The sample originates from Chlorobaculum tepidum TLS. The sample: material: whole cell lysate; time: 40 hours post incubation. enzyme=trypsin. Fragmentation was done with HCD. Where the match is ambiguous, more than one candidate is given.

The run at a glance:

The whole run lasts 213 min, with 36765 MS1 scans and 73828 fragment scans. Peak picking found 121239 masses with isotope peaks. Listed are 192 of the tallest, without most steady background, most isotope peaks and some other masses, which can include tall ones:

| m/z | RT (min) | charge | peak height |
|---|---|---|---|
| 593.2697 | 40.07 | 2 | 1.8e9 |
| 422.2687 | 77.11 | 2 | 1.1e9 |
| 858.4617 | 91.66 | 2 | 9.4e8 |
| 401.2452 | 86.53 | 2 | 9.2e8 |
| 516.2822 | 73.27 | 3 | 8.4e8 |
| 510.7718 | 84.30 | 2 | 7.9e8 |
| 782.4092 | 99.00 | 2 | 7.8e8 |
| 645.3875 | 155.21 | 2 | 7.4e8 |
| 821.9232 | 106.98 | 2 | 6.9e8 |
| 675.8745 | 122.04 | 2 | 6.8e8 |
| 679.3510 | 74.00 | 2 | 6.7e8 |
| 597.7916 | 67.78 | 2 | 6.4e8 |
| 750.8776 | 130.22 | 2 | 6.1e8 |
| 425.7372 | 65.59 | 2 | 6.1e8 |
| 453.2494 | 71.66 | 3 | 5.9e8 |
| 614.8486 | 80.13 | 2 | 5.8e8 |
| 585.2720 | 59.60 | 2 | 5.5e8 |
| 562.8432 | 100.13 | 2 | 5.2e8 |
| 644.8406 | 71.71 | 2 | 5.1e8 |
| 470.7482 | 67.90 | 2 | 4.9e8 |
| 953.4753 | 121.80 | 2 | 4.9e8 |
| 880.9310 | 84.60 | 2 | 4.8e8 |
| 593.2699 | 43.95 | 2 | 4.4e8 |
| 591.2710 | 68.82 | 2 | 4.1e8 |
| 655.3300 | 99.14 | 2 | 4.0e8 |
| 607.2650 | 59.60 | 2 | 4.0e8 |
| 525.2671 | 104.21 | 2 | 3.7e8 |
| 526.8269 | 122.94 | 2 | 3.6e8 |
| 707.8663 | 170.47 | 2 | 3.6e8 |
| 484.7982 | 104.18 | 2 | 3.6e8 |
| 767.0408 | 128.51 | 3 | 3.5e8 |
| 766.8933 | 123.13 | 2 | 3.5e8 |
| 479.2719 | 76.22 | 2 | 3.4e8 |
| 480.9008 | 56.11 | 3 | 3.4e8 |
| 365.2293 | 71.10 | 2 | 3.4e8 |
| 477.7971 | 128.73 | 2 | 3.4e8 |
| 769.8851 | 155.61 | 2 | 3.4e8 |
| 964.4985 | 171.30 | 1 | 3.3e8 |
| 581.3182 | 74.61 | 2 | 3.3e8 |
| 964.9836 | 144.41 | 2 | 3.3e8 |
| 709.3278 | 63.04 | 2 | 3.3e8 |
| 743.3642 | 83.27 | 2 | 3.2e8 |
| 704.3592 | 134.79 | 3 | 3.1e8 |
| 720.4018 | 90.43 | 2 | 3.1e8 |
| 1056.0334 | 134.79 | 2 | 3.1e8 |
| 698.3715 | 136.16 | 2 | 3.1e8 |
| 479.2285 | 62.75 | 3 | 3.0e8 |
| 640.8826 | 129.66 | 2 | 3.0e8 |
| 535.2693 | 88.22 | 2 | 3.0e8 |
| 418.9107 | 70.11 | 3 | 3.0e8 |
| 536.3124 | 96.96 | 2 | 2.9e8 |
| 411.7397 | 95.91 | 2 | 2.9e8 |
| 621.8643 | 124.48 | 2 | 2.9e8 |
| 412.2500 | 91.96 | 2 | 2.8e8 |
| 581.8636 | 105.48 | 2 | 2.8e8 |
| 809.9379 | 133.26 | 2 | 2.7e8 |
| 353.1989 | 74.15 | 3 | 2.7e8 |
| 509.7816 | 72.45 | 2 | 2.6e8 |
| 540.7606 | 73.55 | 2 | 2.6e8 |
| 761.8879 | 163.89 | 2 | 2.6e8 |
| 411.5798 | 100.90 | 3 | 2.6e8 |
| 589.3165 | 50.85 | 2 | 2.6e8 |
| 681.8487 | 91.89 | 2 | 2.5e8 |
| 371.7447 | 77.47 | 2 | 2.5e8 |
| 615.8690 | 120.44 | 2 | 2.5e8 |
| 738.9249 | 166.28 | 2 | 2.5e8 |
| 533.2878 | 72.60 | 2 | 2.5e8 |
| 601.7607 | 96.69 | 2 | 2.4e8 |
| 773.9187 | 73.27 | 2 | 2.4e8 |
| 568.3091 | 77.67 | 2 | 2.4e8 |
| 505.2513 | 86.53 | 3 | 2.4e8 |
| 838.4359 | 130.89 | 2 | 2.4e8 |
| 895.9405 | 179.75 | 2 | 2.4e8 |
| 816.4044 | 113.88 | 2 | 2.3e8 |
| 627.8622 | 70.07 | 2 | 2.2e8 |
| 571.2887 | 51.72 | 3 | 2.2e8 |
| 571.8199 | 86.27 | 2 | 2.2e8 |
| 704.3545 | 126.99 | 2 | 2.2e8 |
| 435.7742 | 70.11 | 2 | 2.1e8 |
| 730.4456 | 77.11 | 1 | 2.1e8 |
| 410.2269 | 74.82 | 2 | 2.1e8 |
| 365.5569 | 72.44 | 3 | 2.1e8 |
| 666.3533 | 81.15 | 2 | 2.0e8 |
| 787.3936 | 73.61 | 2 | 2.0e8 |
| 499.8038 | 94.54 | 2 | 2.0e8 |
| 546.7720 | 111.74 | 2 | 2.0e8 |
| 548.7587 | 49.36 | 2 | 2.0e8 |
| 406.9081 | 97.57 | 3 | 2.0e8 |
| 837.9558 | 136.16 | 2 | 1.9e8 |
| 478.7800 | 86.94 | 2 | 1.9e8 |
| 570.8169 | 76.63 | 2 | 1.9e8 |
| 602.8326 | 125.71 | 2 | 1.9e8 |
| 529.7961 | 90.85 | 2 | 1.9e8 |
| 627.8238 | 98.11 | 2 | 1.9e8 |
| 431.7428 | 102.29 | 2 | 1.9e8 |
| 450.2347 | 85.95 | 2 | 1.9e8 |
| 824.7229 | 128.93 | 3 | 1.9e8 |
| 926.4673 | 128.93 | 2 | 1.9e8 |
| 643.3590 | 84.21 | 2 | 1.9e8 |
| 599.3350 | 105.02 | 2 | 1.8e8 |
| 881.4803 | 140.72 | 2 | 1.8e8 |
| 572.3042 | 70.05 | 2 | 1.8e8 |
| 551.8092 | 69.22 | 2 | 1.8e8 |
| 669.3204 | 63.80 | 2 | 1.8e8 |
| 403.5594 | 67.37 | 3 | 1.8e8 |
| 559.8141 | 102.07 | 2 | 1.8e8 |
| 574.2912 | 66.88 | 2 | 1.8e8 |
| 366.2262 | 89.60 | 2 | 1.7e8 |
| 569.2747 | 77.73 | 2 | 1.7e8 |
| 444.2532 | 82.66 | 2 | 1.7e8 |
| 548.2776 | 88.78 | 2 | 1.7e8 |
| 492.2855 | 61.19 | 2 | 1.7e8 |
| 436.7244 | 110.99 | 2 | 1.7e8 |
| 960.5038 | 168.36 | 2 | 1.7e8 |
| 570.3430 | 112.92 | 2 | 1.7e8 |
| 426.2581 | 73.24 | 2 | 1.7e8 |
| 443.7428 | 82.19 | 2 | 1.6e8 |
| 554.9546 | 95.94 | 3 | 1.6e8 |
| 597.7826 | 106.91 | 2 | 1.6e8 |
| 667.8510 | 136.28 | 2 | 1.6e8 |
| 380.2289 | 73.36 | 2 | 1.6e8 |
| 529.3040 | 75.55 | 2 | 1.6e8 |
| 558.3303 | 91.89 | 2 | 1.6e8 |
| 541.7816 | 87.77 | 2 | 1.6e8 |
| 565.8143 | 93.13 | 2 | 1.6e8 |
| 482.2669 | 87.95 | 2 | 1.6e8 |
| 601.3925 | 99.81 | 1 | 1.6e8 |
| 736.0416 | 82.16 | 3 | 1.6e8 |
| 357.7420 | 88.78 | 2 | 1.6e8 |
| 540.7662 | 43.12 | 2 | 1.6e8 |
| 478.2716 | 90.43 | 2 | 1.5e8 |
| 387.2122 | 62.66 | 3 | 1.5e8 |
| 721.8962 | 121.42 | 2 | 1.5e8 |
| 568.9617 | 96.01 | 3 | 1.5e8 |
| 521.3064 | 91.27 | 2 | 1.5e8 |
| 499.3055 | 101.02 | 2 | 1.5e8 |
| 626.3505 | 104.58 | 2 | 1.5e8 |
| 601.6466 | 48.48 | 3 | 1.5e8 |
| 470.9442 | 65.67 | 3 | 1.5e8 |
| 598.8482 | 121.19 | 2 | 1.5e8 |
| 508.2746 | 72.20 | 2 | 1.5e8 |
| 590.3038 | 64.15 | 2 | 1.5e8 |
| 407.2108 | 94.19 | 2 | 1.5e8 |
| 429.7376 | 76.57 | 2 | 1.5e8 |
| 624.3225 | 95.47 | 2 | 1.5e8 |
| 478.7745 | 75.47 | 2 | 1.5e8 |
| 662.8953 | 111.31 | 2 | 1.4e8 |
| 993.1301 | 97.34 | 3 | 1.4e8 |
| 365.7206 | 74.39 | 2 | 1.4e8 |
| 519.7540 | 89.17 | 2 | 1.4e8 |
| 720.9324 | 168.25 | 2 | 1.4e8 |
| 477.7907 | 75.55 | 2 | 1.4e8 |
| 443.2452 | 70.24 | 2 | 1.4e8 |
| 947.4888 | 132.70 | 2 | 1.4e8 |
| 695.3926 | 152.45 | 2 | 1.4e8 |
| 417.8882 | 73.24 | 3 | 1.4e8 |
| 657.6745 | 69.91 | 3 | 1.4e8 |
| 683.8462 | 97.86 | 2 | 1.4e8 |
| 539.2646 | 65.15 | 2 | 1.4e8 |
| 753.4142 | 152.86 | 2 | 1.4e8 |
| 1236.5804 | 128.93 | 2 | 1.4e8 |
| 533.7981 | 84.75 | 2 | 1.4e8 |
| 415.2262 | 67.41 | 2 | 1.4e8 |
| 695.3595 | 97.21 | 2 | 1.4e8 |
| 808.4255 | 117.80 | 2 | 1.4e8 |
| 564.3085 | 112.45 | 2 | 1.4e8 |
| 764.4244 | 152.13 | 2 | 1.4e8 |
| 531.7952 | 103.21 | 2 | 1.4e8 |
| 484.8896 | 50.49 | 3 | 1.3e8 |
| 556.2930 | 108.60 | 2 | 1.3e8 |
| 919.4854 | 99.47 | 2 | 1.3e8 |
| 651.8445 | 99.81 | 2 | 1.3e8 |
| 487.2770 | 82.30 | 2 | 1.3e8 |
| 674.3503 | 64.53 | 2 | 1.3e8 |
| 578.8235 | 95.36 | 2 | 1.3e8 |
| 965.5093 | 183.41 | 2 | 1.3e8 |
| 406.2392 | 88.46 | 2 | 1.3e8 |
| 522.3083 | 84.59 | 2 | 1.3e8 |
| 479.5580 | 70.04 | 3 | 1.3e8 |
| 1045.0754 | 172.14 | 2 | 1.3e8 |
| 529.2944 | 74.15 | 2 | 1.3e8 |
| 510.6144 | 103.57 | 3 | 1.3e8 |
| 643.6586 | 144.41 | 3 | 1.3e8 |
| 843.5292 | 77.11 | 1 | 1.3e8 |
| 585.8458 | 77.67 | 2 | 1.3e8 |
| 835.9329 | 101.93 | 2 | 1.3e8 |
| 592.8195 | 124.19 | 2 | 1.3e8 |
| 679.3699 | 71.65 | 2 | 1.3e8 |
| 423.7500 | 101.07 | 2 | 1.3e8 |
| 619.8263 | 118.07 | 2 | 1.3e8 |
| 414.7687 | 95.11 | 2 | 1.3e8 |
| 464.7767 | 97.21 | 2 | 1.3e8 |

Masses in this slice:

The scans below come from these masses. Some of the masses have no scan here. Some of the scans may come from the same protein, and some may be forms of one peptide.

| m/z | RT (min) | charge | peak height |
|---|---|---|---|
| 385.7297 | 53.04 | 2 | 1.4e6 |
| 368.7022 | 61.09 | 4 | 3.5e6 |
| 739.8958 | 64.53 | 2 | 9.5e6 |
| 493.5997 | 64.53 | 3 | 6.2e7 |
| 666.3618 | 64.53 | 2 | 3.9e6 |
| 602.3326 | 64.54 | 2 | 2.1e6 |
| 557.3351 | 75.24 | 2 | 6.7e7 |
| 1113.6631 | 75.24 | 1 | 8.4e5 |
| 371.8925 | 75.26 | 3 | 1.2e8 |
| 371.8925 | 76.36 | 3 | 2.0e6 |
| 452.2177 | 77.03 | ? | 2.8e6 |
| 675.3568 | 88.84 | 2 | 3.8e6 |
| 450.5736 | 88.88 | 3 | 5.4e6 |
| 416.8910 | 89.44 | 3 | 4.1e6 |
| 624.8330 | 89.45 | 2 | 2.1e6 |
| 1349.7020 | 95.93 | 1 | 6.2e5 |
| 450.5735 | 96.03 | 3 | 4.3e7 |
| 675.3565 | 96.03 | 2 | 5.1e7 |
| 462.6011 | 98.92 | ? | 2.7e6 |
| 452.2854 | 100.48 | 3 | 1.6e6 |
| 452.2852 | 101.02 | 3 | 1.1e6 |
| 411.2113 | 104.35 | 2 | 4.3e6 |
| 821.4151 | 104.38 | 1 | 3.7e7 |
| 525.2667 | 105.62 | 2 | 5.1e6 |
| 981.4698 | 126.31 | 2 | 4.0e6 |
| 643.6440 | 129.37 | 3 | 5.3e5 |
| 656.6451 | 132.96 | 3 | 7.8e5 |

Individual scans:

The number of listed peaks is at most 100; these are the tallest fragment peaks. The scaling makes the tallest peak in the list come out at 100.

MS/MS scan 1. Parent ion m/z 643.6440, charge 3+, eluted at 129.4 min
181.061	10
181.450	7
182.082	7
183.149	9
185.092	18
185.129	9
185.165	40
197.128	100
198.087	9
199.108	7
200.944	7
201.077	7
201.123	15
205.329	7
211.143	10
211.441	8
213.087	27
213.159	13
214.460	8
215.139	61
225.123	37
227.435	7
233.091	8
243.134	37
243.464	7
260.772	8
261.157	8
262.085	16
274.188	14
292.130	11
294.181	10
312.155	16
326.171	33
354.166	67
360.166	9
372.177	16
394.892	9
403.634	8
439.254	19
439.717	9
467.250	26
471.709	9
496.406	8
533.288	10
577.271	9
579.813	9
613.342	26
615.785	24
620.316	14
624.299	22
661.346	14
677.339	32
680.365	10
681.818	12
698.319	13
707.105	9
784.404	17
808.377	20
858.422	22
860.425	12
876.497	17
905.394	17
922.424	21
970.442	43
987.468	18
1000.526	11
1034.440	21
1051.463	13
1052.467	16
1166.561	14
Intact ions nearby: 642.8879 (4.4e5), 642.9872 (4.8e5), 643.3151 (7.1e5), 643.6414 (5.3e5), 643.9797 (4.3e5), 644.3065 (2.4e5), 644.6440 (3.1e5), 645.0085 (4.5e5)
Best hit: unidentified

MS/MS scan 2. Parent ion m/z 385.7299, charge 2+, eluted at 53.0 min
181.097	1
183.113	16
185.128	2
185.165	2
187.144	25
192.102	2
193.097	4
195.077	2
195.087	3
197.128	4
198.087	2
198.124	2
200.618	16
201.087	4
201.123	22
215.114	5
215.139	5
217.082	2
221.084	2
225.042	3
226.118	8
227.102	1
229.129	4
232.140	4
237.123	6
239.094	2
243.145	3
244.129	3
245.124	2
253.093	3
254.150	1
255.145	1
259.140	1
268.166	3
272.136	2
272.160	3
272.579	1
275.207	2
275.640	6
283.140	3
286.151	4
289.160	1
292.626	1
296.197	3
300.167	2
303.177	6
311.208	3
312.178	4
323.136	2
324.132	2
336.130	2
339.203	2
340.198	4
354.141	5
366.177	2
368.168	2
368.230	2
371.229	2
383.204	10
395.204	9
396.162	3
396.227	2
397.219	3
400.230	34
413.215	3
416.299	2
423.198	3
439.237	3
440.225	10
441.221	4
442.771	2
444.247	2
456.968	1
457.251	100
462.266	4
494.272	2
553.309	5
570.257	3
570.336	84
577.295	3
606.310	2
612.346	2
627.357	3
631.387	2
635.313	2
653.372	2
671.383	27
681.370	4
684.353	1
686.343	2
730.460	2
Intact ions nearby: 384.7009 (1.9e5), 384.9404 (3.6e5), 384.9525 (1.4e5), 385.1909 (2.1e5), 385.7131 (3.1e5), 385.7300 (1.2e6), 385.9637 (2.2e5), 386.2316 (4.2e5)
Best hit: VTLGPAGR
Conf.: confident, 99%
Not ruled out: -
Protein: Chaperonin GroEL (groEL, Q8KF02)
Marked peaks:
183.113 → b2-H2O
187.144 → internal TL-CO
197.128 → internal TL-H2O
200.618 → y4²⁺
201.123 → b2
215.114 → y2-NH3
215.139 → internal TL
226.118 → internal GPA
229.129 → y5²⁺
232.140 → y2
254.150 → internal TLG-H2O
268.166 → internal LGP
272.160 → internal TLG
283.140 → internal GPAG
286.151 → y3-NH3
296.197 → b3-H2O
303.177 → y3
339.203 → internal LGPA
371.229 → b4
383.204 → y4-NH3
400.230 → y4
440.225 → y5-NH3
457.251 → y5
553.309 → y6-NH3
570.336 → y6
653.372 → y7-H2O
671.383 → y7

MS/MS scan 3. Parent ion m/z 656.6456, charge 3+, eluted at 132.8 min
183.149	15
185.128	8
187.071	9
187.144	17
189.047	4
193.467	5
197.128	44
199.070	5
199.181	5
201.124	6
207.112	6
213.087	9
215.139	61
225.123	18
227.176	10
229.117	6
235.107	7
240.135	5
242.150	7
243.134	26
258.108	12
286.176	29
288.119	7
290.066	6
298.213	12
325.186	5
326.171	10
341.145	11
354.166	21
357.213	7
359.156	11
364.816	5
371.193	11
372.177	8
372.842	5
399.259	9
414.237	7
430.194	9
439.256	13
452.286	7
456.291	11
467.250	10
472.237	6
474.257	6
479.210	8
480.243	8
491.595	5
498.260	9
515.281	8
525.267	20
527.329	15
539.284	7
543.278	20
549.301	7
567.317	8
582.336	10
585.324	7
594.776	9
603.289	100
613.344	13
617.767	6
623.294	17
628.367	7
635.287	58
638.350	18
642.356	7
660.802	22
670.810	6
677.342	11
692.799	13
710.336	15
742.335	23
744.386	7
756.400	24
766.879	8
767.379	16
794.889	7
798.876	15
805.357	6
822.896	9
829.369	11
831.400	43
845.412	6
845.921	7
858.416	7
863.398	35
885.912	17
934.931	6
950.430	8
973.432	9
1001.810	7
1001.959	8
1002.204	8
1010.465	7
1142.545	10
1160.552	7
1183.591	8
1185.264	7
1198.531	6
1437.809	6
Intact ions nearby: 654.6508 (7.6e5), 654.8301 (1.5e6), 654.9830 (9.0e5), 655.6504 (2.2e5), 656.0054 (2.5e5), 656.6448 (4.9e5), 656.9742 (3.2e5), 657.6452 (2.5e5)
Best hit: EIELVDPVENMGAQM(ox)VR + a sodium ion in place of a proton (+21.982 Da) (site open)
Conf.: doubtful, 35%
Not ruled out: anything else (leaning, 65%)
Protein: Chaperonin GroEL (groEL, Q8KF02), if the peptide is right
Marked peaks:
215.139 → a2
225.123 → b2-H2O
243.134 → b2
354.166 → b3-H2O
372.177 → b3
467.250 → b4-H2O
603.289 → y5-NH3
613.344 → y6-CH4SO
635.287 → y11²⁺
660.802 → y12-CH4SO²⁺
677.342 → y6
692.799 → y12²⁺
710.336 → y13-CH4SO²⁺
742.335 → y13²⁺
744.386 → y7-CH4SO
766.879 → y14-CH4SO²⁺
798.876 → y14²⁺
831.400 → y15-CH4SO²⁺
863.398 → y15²⁺
1160.552 → b10

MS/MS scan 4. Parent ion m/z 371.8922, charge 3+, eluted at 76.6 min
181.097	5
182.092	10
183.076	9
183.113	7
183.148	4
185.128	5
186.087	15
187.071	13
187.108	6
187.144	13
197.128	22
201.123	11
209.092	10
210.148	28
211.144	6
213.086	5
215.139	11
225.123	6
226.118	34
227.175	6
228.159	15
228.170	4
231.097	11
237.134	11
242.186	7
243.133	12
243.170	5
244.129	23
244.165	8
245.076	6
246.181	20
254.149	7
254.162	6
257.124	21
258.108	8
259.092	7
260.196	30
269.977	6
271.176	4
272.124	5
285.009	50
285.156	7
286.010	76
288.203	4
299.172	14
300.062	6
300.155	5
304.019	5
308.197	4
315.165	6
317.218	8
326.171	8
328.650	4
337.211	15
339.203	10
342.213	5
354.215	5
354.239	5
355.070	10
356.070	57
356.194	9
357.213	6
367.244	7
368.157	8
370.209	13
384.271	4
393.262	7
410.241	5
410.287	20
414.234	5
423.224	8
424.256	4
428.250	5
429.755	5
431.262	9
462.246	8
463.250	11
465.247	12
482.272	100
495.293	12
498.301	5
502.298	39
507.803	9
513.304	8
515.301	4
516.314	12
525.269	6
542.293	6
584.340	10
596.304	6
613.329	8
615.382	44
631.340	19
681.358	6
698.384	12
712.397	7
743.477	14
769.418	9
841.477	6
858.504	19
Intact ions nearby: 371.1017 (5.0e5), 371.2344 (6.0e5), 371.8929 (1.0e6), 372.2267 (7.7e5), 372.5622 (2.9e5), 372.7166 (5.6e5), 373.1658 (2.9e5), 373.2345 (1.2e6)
Best hit: VGVDKLANAVK
Conf.: confident, 99%
Not ruled out: -
Protein: Chaperonin GroEL (groEL, Q8KF02)
Marked peaks:
228.170 → a3
246.181 → y2
308.197 → y6²⁺
317.218 → y3
414.234 → y4-NH3
429.755 → y8²⁺
431.262 → y4
502.298 → y5
507.803 → y10²⁺
615.382 → y6
743.477 → y7
841.477 → y8-NH3
858.504 → y8

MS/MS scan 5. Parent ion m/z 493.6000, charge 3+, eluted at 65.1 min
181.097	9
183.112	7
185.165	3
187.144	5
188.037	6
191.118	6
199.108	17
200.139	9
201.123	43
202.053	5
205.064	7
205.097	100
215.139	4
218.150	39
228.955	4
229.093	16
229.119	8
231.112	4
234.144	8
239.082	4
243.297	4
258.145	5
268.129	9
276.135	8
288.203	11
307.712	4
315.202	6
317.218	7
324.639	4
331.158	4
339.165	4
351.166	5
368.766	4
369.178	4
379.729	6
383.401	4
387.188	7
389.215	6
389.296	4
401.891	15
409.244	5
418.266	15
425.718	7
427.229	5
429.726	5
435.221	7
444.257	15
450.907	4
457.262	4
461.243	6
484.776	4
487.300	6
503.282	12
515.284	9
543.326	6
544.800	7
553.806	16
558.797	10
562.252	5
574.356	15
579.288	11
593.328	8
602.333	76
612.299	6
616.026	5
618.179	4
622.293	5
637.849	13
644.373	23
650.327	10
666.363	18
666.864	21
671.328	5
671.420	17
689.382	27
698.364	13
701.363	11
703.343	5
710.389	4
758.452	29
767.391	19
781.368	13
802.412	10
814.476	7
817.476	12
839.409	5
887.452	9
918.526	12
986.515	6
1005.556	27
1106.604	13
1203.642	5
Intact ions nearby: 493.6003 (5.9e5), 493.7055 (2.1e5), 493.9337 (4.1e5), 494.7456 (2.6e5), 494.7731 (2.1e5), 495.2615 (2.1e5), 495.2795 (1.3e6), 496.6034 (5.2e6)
Best hit: FGAPTSTKDGVTVAK
Conf.: confident, 99%
Not ruled out: -
Protein: Chaperonin GroEL (groEL, Q8KF02)
Marked peaks:
181.097 → internal PT-H2O
199.108 → internal PT
200.139 → y2-H2O
201.123 → y2-NH3
205.097 → b2
218.150 → y2
258.145 → internal GVT
276.135 → b3
317.218 → y3
387.188 → internal PTST
401.891 → y12³⁺
409.244 → y8²⁺
418.266 → y4
503.282 → y10²⁺
515.284 → internal PTSTK
544.800 → y11-H2O²⁺
553.806 → y11²⁺
574.356 → y6
593.328 → y12-H2O²⁺
602.333 → y12²⁺
637.849 → y13²⁺
666.363 → y14²⁺
666.864 → y14²⁺ iso1
689.382 → y7
817.476 → y8
918.526 → y9
1005.556 → y10
1106.604 → y11
Probable second peptide in the scan: NGGITVPTAR/2 at m/z 493.28, with b3 229.093, y4 444.257, y5 543.326, y6 644.373, y8 814.476

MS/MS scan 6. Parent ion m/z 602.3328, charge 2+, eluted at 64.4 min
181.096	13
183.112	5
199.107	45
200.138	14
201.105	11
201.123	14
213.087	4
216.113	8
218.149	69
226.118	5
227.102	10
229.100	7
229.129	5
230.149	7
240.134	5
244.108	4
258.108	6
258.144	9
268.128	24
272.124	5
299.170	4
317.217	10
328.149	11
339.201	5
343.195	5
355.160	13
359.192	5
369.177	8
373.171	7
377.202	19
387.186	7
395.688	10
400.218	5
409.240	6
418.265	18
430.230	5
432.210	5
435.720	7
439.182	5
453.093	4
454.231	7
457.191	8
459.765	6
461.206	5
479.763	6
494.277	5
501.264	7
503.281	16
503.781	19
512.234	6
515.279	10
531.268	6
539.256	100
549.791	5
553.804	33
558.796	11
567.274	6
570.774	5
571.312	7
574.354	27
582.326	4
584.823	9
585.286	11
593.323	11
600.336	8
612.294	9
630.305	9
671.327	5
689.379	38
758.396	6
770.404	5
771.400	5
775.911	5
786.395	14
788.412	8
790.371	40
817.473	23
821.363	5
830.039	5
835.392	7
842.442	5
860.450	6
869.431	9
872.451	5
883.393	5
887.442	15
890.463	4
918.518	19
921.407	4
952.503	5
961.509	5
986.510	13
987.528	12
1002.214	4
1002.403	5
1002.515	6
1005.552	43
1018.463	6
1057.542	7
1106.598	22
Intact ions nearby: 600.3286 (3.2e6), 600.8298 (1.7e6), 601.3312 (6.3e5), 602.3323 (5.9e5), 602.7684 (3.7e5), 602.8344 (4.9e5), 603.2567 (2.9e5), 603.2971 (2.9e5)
Against scan 5, the neutral mass is about 275.13 Da lighter. The two peak together, so the shorter may have broken off the longer in the ion source. Recurring here: scan 5's y7, y8, y8²⁺, y9, y10, y10²⁺, y11 and y11²⁺.
Best hit: PTSTKDGVTVAK
Conf.: confident, 99%
Not ruled out: -
Protein: Chaperonin GroEL (groEL, Q8KF02)
Marked peaks:
181.096 → b2-H2O
199.107 → b2
200.138 → y2-H2O
201.123 → y2-NH3
218.149 → y2
230.149 → internal TK
258.144 → a3
268.128 → b3-H2O
272.124 → internal DGV
317.217 → y3
359.192 → a4
369.177 → b4-H2O
373.171 → internal DGVT
387.186 → b4
400.218 → internal KDGV
409.240 → y8²⁺
418.265 → y4
459.765 → y9²⁺
494.277 → y10-H2O²⁺
503.281 → y10²⁺
503.781 → y10²⁺ iso1
515.279 → b5
553.804 → y11²⁺
574.354 → y6
593.323 → parent-H2O²⁺
612.294 → b6-H2O
630.305 → b6
689.379 → y7
758.396 → a8
786.395 → b8
817.473 → y8
869.431 → b9-H2O
887.442 → b9
918.518 → y9
986.510 → b10
1005.552 → y10
1057.542 → b11
1106.598 → y11

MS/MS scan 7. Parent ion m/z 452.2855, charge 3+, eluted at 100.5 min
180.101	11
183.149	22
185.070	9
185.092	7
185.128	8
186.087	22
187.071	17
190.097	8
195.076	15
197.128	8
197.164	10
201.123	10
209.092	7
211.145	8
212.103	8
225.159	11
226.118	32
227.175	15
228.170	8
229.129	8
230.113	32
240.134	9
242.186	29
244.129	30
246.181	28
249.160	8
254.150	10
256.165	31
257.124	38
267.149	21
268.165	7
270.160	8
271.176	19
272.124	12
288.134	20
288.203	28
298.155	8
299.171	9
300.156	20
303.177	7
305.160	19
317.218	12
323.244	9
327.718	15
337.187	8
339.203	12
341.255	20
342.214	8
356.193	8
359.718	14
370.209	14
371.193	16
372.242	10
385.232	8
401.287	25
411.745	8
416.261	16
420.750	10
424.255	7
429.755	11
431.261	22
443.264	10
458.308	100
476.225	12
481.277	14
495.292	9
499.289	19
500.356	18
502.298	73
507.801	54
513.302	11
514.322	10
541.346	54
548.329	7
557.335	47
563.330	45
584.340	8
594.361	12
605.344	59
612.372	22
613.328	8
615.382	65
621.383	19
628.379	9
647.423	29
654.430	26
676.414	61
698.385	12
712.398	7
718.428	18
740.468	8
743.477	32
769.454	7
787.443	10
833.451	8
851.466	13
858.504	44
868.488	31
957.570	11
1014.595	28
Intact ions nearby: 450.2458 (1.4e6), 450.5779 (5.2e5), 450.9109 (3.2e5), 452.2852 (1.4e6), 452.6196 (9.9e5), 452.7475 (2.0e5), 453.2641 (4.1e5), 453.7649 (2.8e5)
Relative to scan 4, this peptide measures about 241.18 Da heavier. Recurring here: that scan's y3, y4, y5, y6, y7, y8, y8²⁺ and y10²⁺.
Best hit: LKVGVDKLANAVK
Conf.: confident, 99%
Not ruled out: -
Protein: Chaperonin GroEL (groEL, Q8KF02)
Marked peaks:
225.159 → b2-NH3
228.170 → y2-H2O
242.186 → b2
246.181 → y2
256.165 → internal VGV
257.124 → internal ANA
272.124 → internal GVD
299.171 → internal LAN
317.218 → y3
323.244 → b3-H2O
341.255 → b3
356.193 → internal ANAV
370.209 → internal LANA
371.193 → internal VGVD
372.242 → y7²⁺
420.750 → y8-H2O²⁺
429.755 → y8²⁺
431.261 → y4
499.289 → y10-NH3²⁺
502.298 → y5
507.801 → y10²⁺
548.329 → y11-H2O²⁺
557.335 → y11²⁺
594.361 → b6-H2O
612.372 → b6
615.382 → y6
621.383 → y12²⁺
740.468 → b7
743.477 → y7
858.504 → y8
957.570 → y9
1014.595 → y10
Probable second peptide in the scan: ADLM(ox)GIIR/2 at m/z 452.75, with b2 187.071, y2 288.203, b3 300.156, y3 401.287, y4 458.308, y5 605.344, y6 718.428, y7 833.451

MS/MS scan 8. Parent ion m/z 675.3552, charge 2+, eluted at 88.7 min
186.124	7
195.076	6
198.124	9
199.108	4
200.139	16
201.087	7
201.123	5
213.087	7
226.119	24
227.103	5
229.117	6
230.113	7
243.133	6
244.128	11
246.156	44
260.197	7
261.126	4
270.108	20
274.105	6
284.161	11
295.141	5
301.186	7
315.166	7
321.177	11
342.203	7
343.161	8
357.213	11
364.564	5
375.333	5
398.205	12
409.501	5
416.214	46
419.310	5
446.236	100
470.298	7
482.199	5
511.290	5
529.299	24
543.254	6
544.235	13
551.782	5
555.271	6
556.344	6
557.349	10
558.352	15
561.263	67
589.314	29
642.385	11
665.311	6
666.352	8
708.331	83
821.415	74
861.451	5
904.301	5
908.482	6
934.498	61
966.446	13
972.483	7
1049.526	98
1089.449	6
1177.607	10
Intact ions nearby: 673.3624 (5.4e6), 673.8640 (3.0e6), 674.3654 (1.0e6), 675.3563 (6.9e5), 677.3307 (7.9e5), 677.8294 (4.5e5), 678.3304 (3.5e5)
Best hit: TAKDILFDAEAR
Conf.: confident, 99%
Not ruled out: -
Protein: Chaperonin GroEL (groEL, Q8KF02)
Marked peaks:
200.139 → internal AK
201.087 → internal AE
201.123 → internal DI-CO
229.117 → internal DI
244.128 → internal KD
246.156 → y2
284.161 → b3-NH3
301.186 → b3
315.166 → internal AKD
342.203 → internal DIL
357.213 → internal KDI
398.205 → b4-H2O
416.214 → b4
446.236 → y4
470.298 → internal KDIL
511.290 → b5-H2O
529.299 → b5
543.254 → y5-H2O
544.235 → y5-NH3
561.263 → y5
589.314 → y10²⁺
642.385 → b6
666.352 → parent-H2O²⁺
708.331 → y6
821.415 → y7
934.498 → y8
1049.526 → y9

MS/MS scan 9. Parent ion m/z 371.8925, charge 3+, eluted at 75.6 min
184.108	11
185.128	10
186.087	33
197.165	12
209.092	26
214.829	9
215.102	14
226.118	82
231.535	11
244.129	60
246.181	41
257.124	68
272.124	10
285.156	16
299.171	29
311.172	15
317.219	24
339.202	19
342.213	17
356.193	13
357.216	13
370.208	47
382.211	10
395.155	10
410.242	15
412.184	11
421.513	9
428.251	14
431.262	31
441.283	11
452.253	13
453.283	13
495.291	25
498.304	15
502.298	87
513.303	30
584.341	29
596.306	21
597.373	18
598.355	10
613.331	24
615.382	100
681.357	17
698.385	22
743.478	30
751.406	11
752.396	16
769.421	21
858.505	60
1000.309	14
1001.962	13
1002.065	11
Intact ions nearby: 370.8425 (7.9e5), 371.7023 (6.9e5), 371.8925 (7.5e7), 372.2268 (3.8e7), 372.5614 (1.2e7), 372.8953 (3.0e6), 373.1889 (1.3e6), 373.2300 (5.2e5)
The same precursor as scan 4. Shared peaks include scan 4's y2, y3, y4, y5, y6, y7 and y8.
Best hit: VGVDKLANAVK
Conf.: confident, 99%
Not ruled out: -
Protein: Chaperonin GroEL (groEL, Q8KF02)
Marked peaks:
246.181 → y2
257.124 → internal ANA
272.124 → internal GVD
285.156 → internal NAV
299.171 → internal LAN
317.219 → y3
356.193 → internal ANAV
357.216 → internal DKL
370.208 → internal LANA
428.251 → internal DKLA
431.262 → y4
502.298 → y5
598.355 → y6-NH3
615.382 → y6
743.478 → y7
858.505 → y8

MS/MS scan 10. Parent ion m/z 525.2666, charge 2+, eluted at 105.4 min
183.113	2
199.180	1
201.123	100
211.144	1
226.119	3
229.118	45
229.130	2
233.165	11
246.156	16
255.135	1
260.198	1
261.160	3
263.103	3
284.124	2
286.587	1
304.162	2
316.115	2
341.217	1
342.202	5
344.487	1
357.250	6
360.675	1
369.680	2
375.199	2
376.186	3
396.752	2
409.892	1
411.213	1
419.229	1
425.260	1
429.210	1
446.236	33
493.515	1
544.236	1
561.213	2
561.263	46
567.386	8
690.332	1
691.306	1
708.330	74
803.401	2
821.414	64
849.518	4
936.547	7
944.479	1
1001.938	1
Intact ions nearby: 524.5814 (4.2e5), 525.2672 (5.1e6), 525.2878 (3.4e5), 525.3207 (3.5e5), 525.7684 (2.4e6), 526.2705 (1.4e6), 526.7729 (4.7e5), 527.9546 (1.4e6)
Compared with scan 8, this peptide measures about 300.18 Da lighter. The peaks in common include scan 8's y2, y4, y5, y6 and y7. Shifted by that mass: scan 8's b5 to 229.118 (b2 here), b6 to 342.202 (b3 here).
Best hit: DILFDAEAR
Conf.: confident, 99%
Not ruled out: -
Protein: Chaperonin GroEL (groEL, Q8KF02)
Marked peaks:
201.123 → a2
229.118 → b2
229.130 → y2-NH3
233.165 → internal LF-CO
246.156 → y2
261.160 → internal LF
263.103 → internal FD
316.115 → internal DAE
342.202 → b3
375.199 → y3
376.186 → internal LFD
411.213 → y7²⁺
429.210 → y4-NH3
446.236 → y4
544.236 → y5-NH3
561.263 → y5
691.306 → y6-NH3
708.330 → y6
803.401 → y7-H2O
821.414 → y7

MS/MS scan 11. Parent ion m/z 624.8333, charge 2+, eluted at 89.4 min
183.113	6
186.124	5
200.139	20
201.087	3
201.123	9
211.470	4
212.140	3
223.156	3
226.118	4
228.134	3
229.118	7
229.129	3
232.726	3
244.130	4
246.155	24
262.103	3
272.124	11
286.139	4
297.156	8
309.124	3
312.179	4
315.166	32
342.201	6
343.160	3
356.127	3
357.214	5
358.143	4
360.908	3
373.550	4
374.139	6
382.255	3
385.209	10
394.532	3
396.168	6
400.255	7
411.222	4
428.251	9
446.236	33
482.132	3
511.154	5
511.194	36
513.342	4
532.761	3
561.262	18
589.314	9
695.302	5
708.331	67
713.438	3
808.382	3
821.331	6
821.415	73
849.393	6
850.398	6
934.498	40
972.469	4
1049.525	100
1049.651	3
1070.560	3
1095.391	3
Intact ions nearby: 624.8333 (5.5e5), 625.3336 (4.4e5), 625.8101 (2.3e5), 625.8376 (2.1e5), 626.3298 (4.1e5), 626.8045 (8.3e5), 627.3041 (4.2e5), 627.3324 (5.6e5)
Against scan 8, this peptide measures about 101.04 Da lighter. Shared peaks include scan 8's y2, y4, y5, y6, y7, y8, y9 and y10²⁺. Moved by the same mass: scan 8's b3 to 200.139 (b2 here), b4 to 315.166 (b3 here), b5 to 428.251 (b4 here).
Best hit: AKDILFDAEAR
Conf.: confident, 99%
Not ruled out: -
Protein: Chaperonin GroEL (groEL, Q8KF02)
Marked peaks:
183.113 → b2-NH3
200.139 → b2
201.087 → internal AE
201.123 → internal DI-CO
229.118 → internal DI
229.129 → y2-NH3
244.130 → internal KD
246.155 → y2
272.124 → internal AEA
297.156 → b3-H2O
315.166 → b3
342.201 → internal DIL
357.214 → internal KDI
400.255 → a4
411.222 → b4-NH3
428.251 → b4
446.236 → y4
561.262 → y5
589.314 → y10²⁺
708.331 → y6
821.415 → y7
934.498 → y8
1049.525 → y9

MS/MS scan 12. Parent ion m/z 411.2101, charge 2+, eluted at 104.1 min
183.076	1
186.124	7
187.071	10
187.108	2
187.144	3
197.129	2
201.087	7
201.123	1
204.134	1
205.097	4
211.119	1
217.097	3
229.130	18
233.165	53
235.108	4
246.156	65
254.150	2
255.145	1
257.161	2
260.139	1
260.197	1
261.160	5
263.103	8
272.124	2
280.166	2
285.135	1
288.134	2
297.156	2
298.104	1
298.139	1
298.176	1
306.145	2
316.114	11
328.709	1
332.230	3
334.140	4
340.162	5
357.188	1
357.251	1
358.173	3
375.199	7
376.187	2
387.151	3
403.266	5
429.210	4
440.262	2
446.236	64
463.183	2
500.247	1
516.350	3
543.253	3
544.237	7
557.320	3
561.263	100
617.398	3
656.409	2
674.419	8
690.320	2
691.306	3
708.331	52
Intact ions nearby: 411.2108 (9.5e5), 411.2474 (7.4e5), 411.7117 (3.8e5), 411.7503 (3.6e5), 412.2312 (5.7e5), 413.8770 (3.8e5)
Compared with scan 10, this peptide measures about 228.11 Da lighter. Recurring here: scan 10's y2, y3, y4, y5 and y6.
Best hit: LFDAEAR
Conf.: confident, 99%
Not ruled out: -
Protein: Chaperonin GroEL (groEL, Q8KF02)
Marked peaks:
183.076 → internal AE-H2O
187.071 → internal DA
201.087 → internal AE
229.130 → y2-NH3
233.165 → a2
235.108 → internal FD-CO
246.156 → y2
261.160 → b2
263.103 → internal FD
272.124 → internal AEA
298.104 → internal DAE-H2O
316.114 → internal DAE
334.140 → internal FDA
357.188 → y3-H2O
358.173 → b3-H2O
375.199 → y3
376.187 → b3
387.151 → internal DAEA
429.210 → b4-H2O
446.236 → y4
463.183 → internal FDAE
543.253 → y5-H2O
544.237 → y5-NH3
561.263 → y5
690.320 → y6-H2O
691.306 → y6-NH3
708.331 → y6

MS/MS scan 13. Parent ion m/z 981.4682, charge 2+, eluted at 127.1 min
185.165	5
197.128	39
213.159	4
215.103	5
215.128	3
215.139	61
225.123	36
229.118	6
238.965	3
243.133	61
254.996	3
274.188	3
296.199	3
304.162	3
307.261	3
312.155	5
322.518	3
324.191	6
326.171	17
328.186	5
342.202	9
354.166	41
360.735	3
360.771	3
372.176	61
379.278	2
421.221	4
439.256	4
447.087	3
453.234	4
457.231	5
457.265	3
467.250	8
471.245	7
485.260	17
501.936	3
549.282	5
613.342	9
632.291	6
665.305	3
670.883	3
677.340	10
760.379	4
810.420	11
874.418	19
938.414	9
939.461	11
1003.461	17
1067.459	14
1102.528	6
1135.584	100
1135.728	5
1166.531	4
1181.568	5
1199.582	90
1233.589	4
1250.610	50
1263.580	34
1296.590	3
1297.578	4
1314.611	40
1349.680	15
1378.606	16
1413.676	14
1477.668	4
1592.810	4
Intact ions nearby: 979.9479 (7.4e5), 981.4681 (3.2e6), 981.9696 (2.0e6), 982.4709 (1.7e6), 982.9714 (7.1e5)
Best hit: EIELVDPVENM(ox)GAQM(ox)VR
Conf.: confident, 99%
Not ruled out: -
Protein: Chaperonin GroEL (groEL, Q8KF02)
Marked peaks:
185.165 → internal LV-CO
197.128 → internal PV
213.159 → internal LV
215.103 → internal VD
215.139 → a2
225.123 → b2-H2O
229.118 → internal VE
243.133 → b2
274.188 → y2
312.155 → internal VDP
324.191 → internal ELV-H2O
326.171 → internal PVE
328.186 → internal LVD
342.202 → internal ELV
354.166 → b3-H2O
372.176 → b3
421.221 → y3
457.231 → internal ELVD
457.265 → a4
467.250 → b4-H2O
485.260 → b4
549.282 → y4
613.342 → y6-CH4SO
632.291 → y11²⁺
677.340 → y6
760.379 → y7-CH4SO
874.418 → y8-CH4SO
938.414 → y8
1003.461 → y9-CH4SO
1067.459 → y9
1102.528 → y10-CH4SO
1166.531 → y10
1199.582 → y11-CH4SO
1263.580 → y11
1314.611 → y12-CH4SO
1378.606 → y12
1413.676 → y13-CH4SO
1477.668 → y13

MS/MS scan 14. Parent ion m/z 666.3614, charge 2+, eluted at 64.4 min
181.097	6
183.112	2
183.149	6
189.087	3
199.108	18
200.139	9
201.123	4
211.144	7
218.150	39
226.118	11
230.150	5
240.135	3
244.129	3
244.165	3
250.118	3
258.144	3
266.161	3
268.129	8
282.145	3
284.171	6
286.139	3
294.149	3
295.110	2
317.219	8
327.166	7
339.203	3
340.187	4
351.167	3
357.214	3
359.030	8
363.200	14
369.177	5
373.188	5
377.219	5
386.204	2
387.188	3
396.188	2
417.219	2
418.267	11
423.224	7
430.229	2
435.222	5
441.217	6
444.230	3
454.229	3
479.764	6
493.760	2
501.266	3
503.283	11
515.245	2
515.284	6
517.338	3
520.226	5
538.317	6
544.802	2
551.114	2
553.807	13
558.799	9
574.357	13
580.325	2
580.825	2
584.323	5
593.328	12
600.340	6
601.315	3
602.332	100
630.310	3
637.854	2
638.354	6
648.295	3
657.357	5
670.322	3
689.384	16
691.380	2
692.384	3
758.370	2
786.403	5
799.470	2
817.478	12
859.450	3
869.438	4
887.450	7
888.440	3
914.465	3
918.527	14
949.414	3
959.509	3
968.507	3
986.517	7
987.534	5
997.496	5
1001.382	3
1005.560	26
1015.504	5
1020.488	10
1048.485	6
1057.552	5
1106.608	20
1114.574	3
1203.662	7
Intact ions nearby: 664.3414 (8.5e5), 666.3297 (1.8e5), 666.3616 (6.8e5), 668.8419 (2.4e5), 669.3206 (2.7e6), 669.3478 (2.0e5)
Compared with scan 6, this peptide measures about 128.06 Da heavier. The two peak together, so the shorter may have broken off the longer in the ion source. Shared peaks include scan 6's y6, y7, y8, y9, y10, y10²⁺, y11 and y11²⁺. Moved by the same mass: that scan's b2 to 327.166 (b4 here), b4 to 515.245 (b6 here), b6 to 758.370 (b8 here), b8 to 914.465 (b10 here), b9 to 1015.504 (b11 here).
Best hit: GAPTSTKDGVTVAK
Conf.: confident, 99%
Not ruled out: -
Protein: Chaperonin GroEL (groEL, Q8KF02)
Marked peaks:
181.097 → internal PT-H2O
189.087 → internal TS
199.108 → internal PT
200.139 → y2-H2O
201.123 → y2-NH3
218.150 → y2
226.118 → b3
230.150 → internal TK
240.135 → internal GVT-H2O
244.129 → internal KD
258.144 → internal GVT
268.129 → internal PTS-H2O
286.139 → internal PTS
317.219 → y3
327.166 → b4
357.214 → internal GVTV
387.188 → internal PTST
396.188 → b5-H2O
418.267 → y4
503.283 → y10²⁺
515.245 → b6
515.284 → internal PTSTK
517.338 → y5
544.802 → y11-H2O²⁺
553.807 → y11²⁺
574.357 → y6
593.328 → y12-H2O²⁺
602.332 → y12²⁺
630.310 → internal PTSTKD
637.854 → y13²⁺
657.357 → parent-H2O²⁺
689.384 → y7
758.370 → b8
799.470 → y8-H2O
817.478 → y8
914.465 → b10
918.527 → y9
997.496 → b11-H2O
1005.560 → y10
1015.504 → b11
1106.608 → y11
1114.574 → b12
1203.662 → y12

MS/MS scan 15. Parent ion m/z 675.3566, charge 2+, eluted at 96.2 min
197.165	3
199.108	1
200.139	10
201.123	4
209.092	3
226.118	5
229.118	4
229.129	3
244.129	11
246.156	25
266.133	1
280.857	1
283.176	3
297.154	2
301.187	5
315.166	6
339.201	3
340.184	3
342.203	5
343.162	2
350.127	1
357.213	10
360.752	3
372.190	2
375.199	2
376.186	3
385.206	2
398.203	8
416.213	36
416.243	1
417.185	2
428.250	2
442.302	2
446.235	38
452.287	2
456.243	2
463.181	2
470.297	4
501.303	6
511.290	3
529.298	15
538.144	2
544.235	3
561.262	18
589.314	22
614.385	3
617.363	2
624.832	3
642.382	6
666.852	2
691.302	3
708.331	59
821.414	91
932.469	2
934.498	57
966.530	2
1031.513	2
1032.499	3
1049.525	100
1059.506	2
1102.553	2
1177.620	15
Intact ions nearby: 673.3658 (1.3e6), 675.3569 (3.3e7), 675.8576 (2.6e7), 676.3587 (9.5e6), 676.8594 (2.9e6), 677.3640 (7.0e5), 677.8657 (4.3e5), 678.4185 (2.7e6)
The same precursor as scan 8, but 7 min later. Shared peaks include that scan's y2, y4, y5, y6, y7, y8, y9 and y10²⁺.
Best hit: TAKDILFDAEAR
Conf.: confident, 99%
Not ruled out: -
Protein: Chaperonin GroEL (groEL, Q8KF02)
Marked peaks:
200.139 → internal AK
201.123 → internal DI-CO
229.118 → internal DI
229.129 → y2-NH3
244.129 → internal KD
246.156 → y2
283.176 → b3-H2O
301.187 → b3
315.166 → internal AKD
342.203 → internal DIL
357.213 → internal KDI
375.199 → y3
376.186 → internal LFD
398.203 → b4-H2O
416.213 → b4
428.250 → internal AKDI
446.235 → y4
463.181 → internal FDAE
470.297 → internal KDIL
501.303 → a5
511.290 → b5-H2O
529.298 → b5
544.235 → y5-NH3
561.262 → y5
589.314 → y10²⁺
614.385 → a6
624.832 → y11²⁺
642.382 → b6
691.302 → y6-NH3
708.331 → y6
821.414 → y7
934.498 → y8
1031.513 → y9-H2O
1032.499 → y9-NH3
1049.525 → y9
1177.620 → y10

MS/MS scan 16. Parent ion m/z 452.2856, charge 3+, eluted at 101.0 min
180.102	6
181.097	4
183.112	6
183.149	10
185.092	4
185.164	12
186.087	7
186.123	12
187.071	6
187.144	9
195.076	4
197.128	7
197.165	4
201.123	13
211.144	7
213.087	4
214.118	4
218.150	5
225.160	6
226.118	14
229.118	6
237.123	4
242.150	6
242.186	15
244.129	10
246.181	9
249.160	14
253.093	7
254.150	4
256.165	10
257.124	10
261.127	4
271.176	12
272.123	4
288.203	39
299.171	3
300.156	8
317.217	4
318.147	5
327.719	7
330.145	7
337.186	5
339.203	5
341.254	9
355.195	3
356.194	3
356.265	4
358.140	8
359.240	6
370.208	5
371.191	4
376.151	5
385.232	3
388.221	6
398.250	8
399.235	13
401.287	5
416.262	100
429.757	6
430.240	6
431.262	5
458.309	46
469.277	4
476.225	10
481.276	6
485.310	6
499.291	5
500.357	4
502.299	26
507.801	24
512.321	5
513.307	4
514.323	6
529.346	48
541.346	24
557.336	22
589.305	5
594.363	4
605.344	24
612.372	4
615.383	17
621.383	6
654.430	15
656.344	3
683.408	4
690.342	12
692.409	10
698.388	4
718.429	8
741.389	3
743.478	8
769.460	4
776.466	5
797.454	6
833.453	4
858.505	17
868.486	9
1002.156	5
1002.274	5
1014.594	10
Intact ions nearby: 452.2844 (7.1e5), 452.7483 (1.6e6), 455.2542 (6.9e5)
Same precursor as scan 7. Recurring here: scan 7's y6, y7, y8, y8²⁺, y10, y10²⁺, y11²⁺ and y12²⁺.
Best hit: LKVGVDKLANAVK
Conf.: confident, 99%
Not ruled out: -
Protein: Chaperonin GroEL (groEL, Q8KF02)
Marked peaks:
225.160 → b2-NH3
242.186 → b2
246.181 → y2
256.165 → internal VGV
257.124 → internal ANA
272.123 → internal GVD
299.171 → internal LAN
317.217 → y3
341.254 → b3
356.194 → internal ANAV
370.208 → internal LANA
371.191 → internal VGVD
429.757 → y8²⁺
431.262 → y4
499.291 → y10-NH3²⁺
502.299 → y5
507.801 → y10²⁺
557.336 → y11²⁺
594.363 → b6-H2O
612.372 → b6
615.383 → y6
621.383 → y12²⁺
743.478 → y7
858.505 → y8
1014.594 → y10
Probable second peptide in the scan: ADLM(ox)GIIR/2 at m/z 452.75, with b2 187.071, y2 288.203, b3 300.156, y3 401.287, y4 458.309, y5 605.344, y6 718.429, y7 833.453

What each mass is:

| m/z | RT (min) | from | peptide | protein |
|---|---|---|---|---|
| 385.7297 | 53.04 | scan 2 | VTLGPAGR | groEL |
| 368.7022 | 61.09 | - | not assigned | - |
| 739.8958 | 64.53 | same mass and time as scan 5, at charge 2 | FGAPTSTKDGVTVAK | groEL |
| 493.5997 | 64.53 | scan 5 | FGAPTSTKDGVTVAK | groEL |
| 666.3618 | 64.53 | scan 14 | GAPTSTKDGVTVAK | groEL |
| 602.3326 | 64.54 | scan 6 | PTSTKDGVTVAK | groEL |
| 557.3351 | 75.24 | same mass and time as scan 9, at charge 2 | VGVDKLANAVK | groEL |
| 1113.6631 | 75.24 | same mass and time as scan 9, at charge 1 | VGVDKLANAVK | groEL |
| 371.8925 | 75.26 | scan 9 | VGVDKLANAVK | groEL |
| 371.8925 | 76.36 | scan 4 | VGVDKLANAVK | groEL |
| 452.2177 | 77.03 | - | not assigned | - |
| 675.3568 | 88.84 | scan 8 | TAKDILFDAEAR | groEL |
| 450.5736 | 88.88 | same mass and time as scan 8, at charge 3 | TAKDILFDAEAR | groEL |
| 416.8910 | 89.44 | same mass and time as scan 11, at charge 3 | AKDILFDAEAR | groEL |
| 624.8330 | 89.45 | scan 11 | AKDILFDAEAR | groEL |
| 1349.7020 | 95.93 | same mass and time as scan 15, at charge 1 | TAKDILFDAEAR | groEL |
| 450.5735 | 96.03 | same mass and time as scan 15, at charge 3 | TAKDILFDAEAR | groEL |
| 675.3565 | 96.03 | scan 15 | TAKDILFDAEAR | groEL |
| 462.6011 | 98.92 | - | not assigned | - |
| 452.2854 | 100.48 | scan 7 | LKVGVDKLANAVK | groEL |
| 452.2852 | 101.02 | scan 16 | LKVGVDKLANAVK | groEL |
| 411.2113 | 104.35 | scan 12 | LFDAEAR | groEL |
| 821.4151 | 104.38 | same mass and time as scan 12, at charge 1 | LFDAEAR | groEL |
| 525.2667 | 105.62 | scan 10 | DILFDAEAR | groEL |
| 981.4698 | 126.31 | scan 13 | EIELVDPVENM(ox)GAQM(ox)VR | groEL |
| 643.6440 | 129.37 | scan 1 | not assigned | - |
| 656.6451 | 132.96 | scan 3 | EIELVDPVENMGAQM(ox)VR + a sodium ion in place of a proton (+21.982 Da) (site open) (only a guess) | groEL, if the peptide is right |

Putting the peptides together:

- Scans 2, 4, 5, 6, 7, 8, 9, 10, 11, 12, 13, 14, 15 and 16: 11 peptides of Chaperonin GroEL (groEL, Q8KF02). These scans cover residues 2-13, 16-36 and 44-75 of its 545 residues. Scan 3 may belong here too.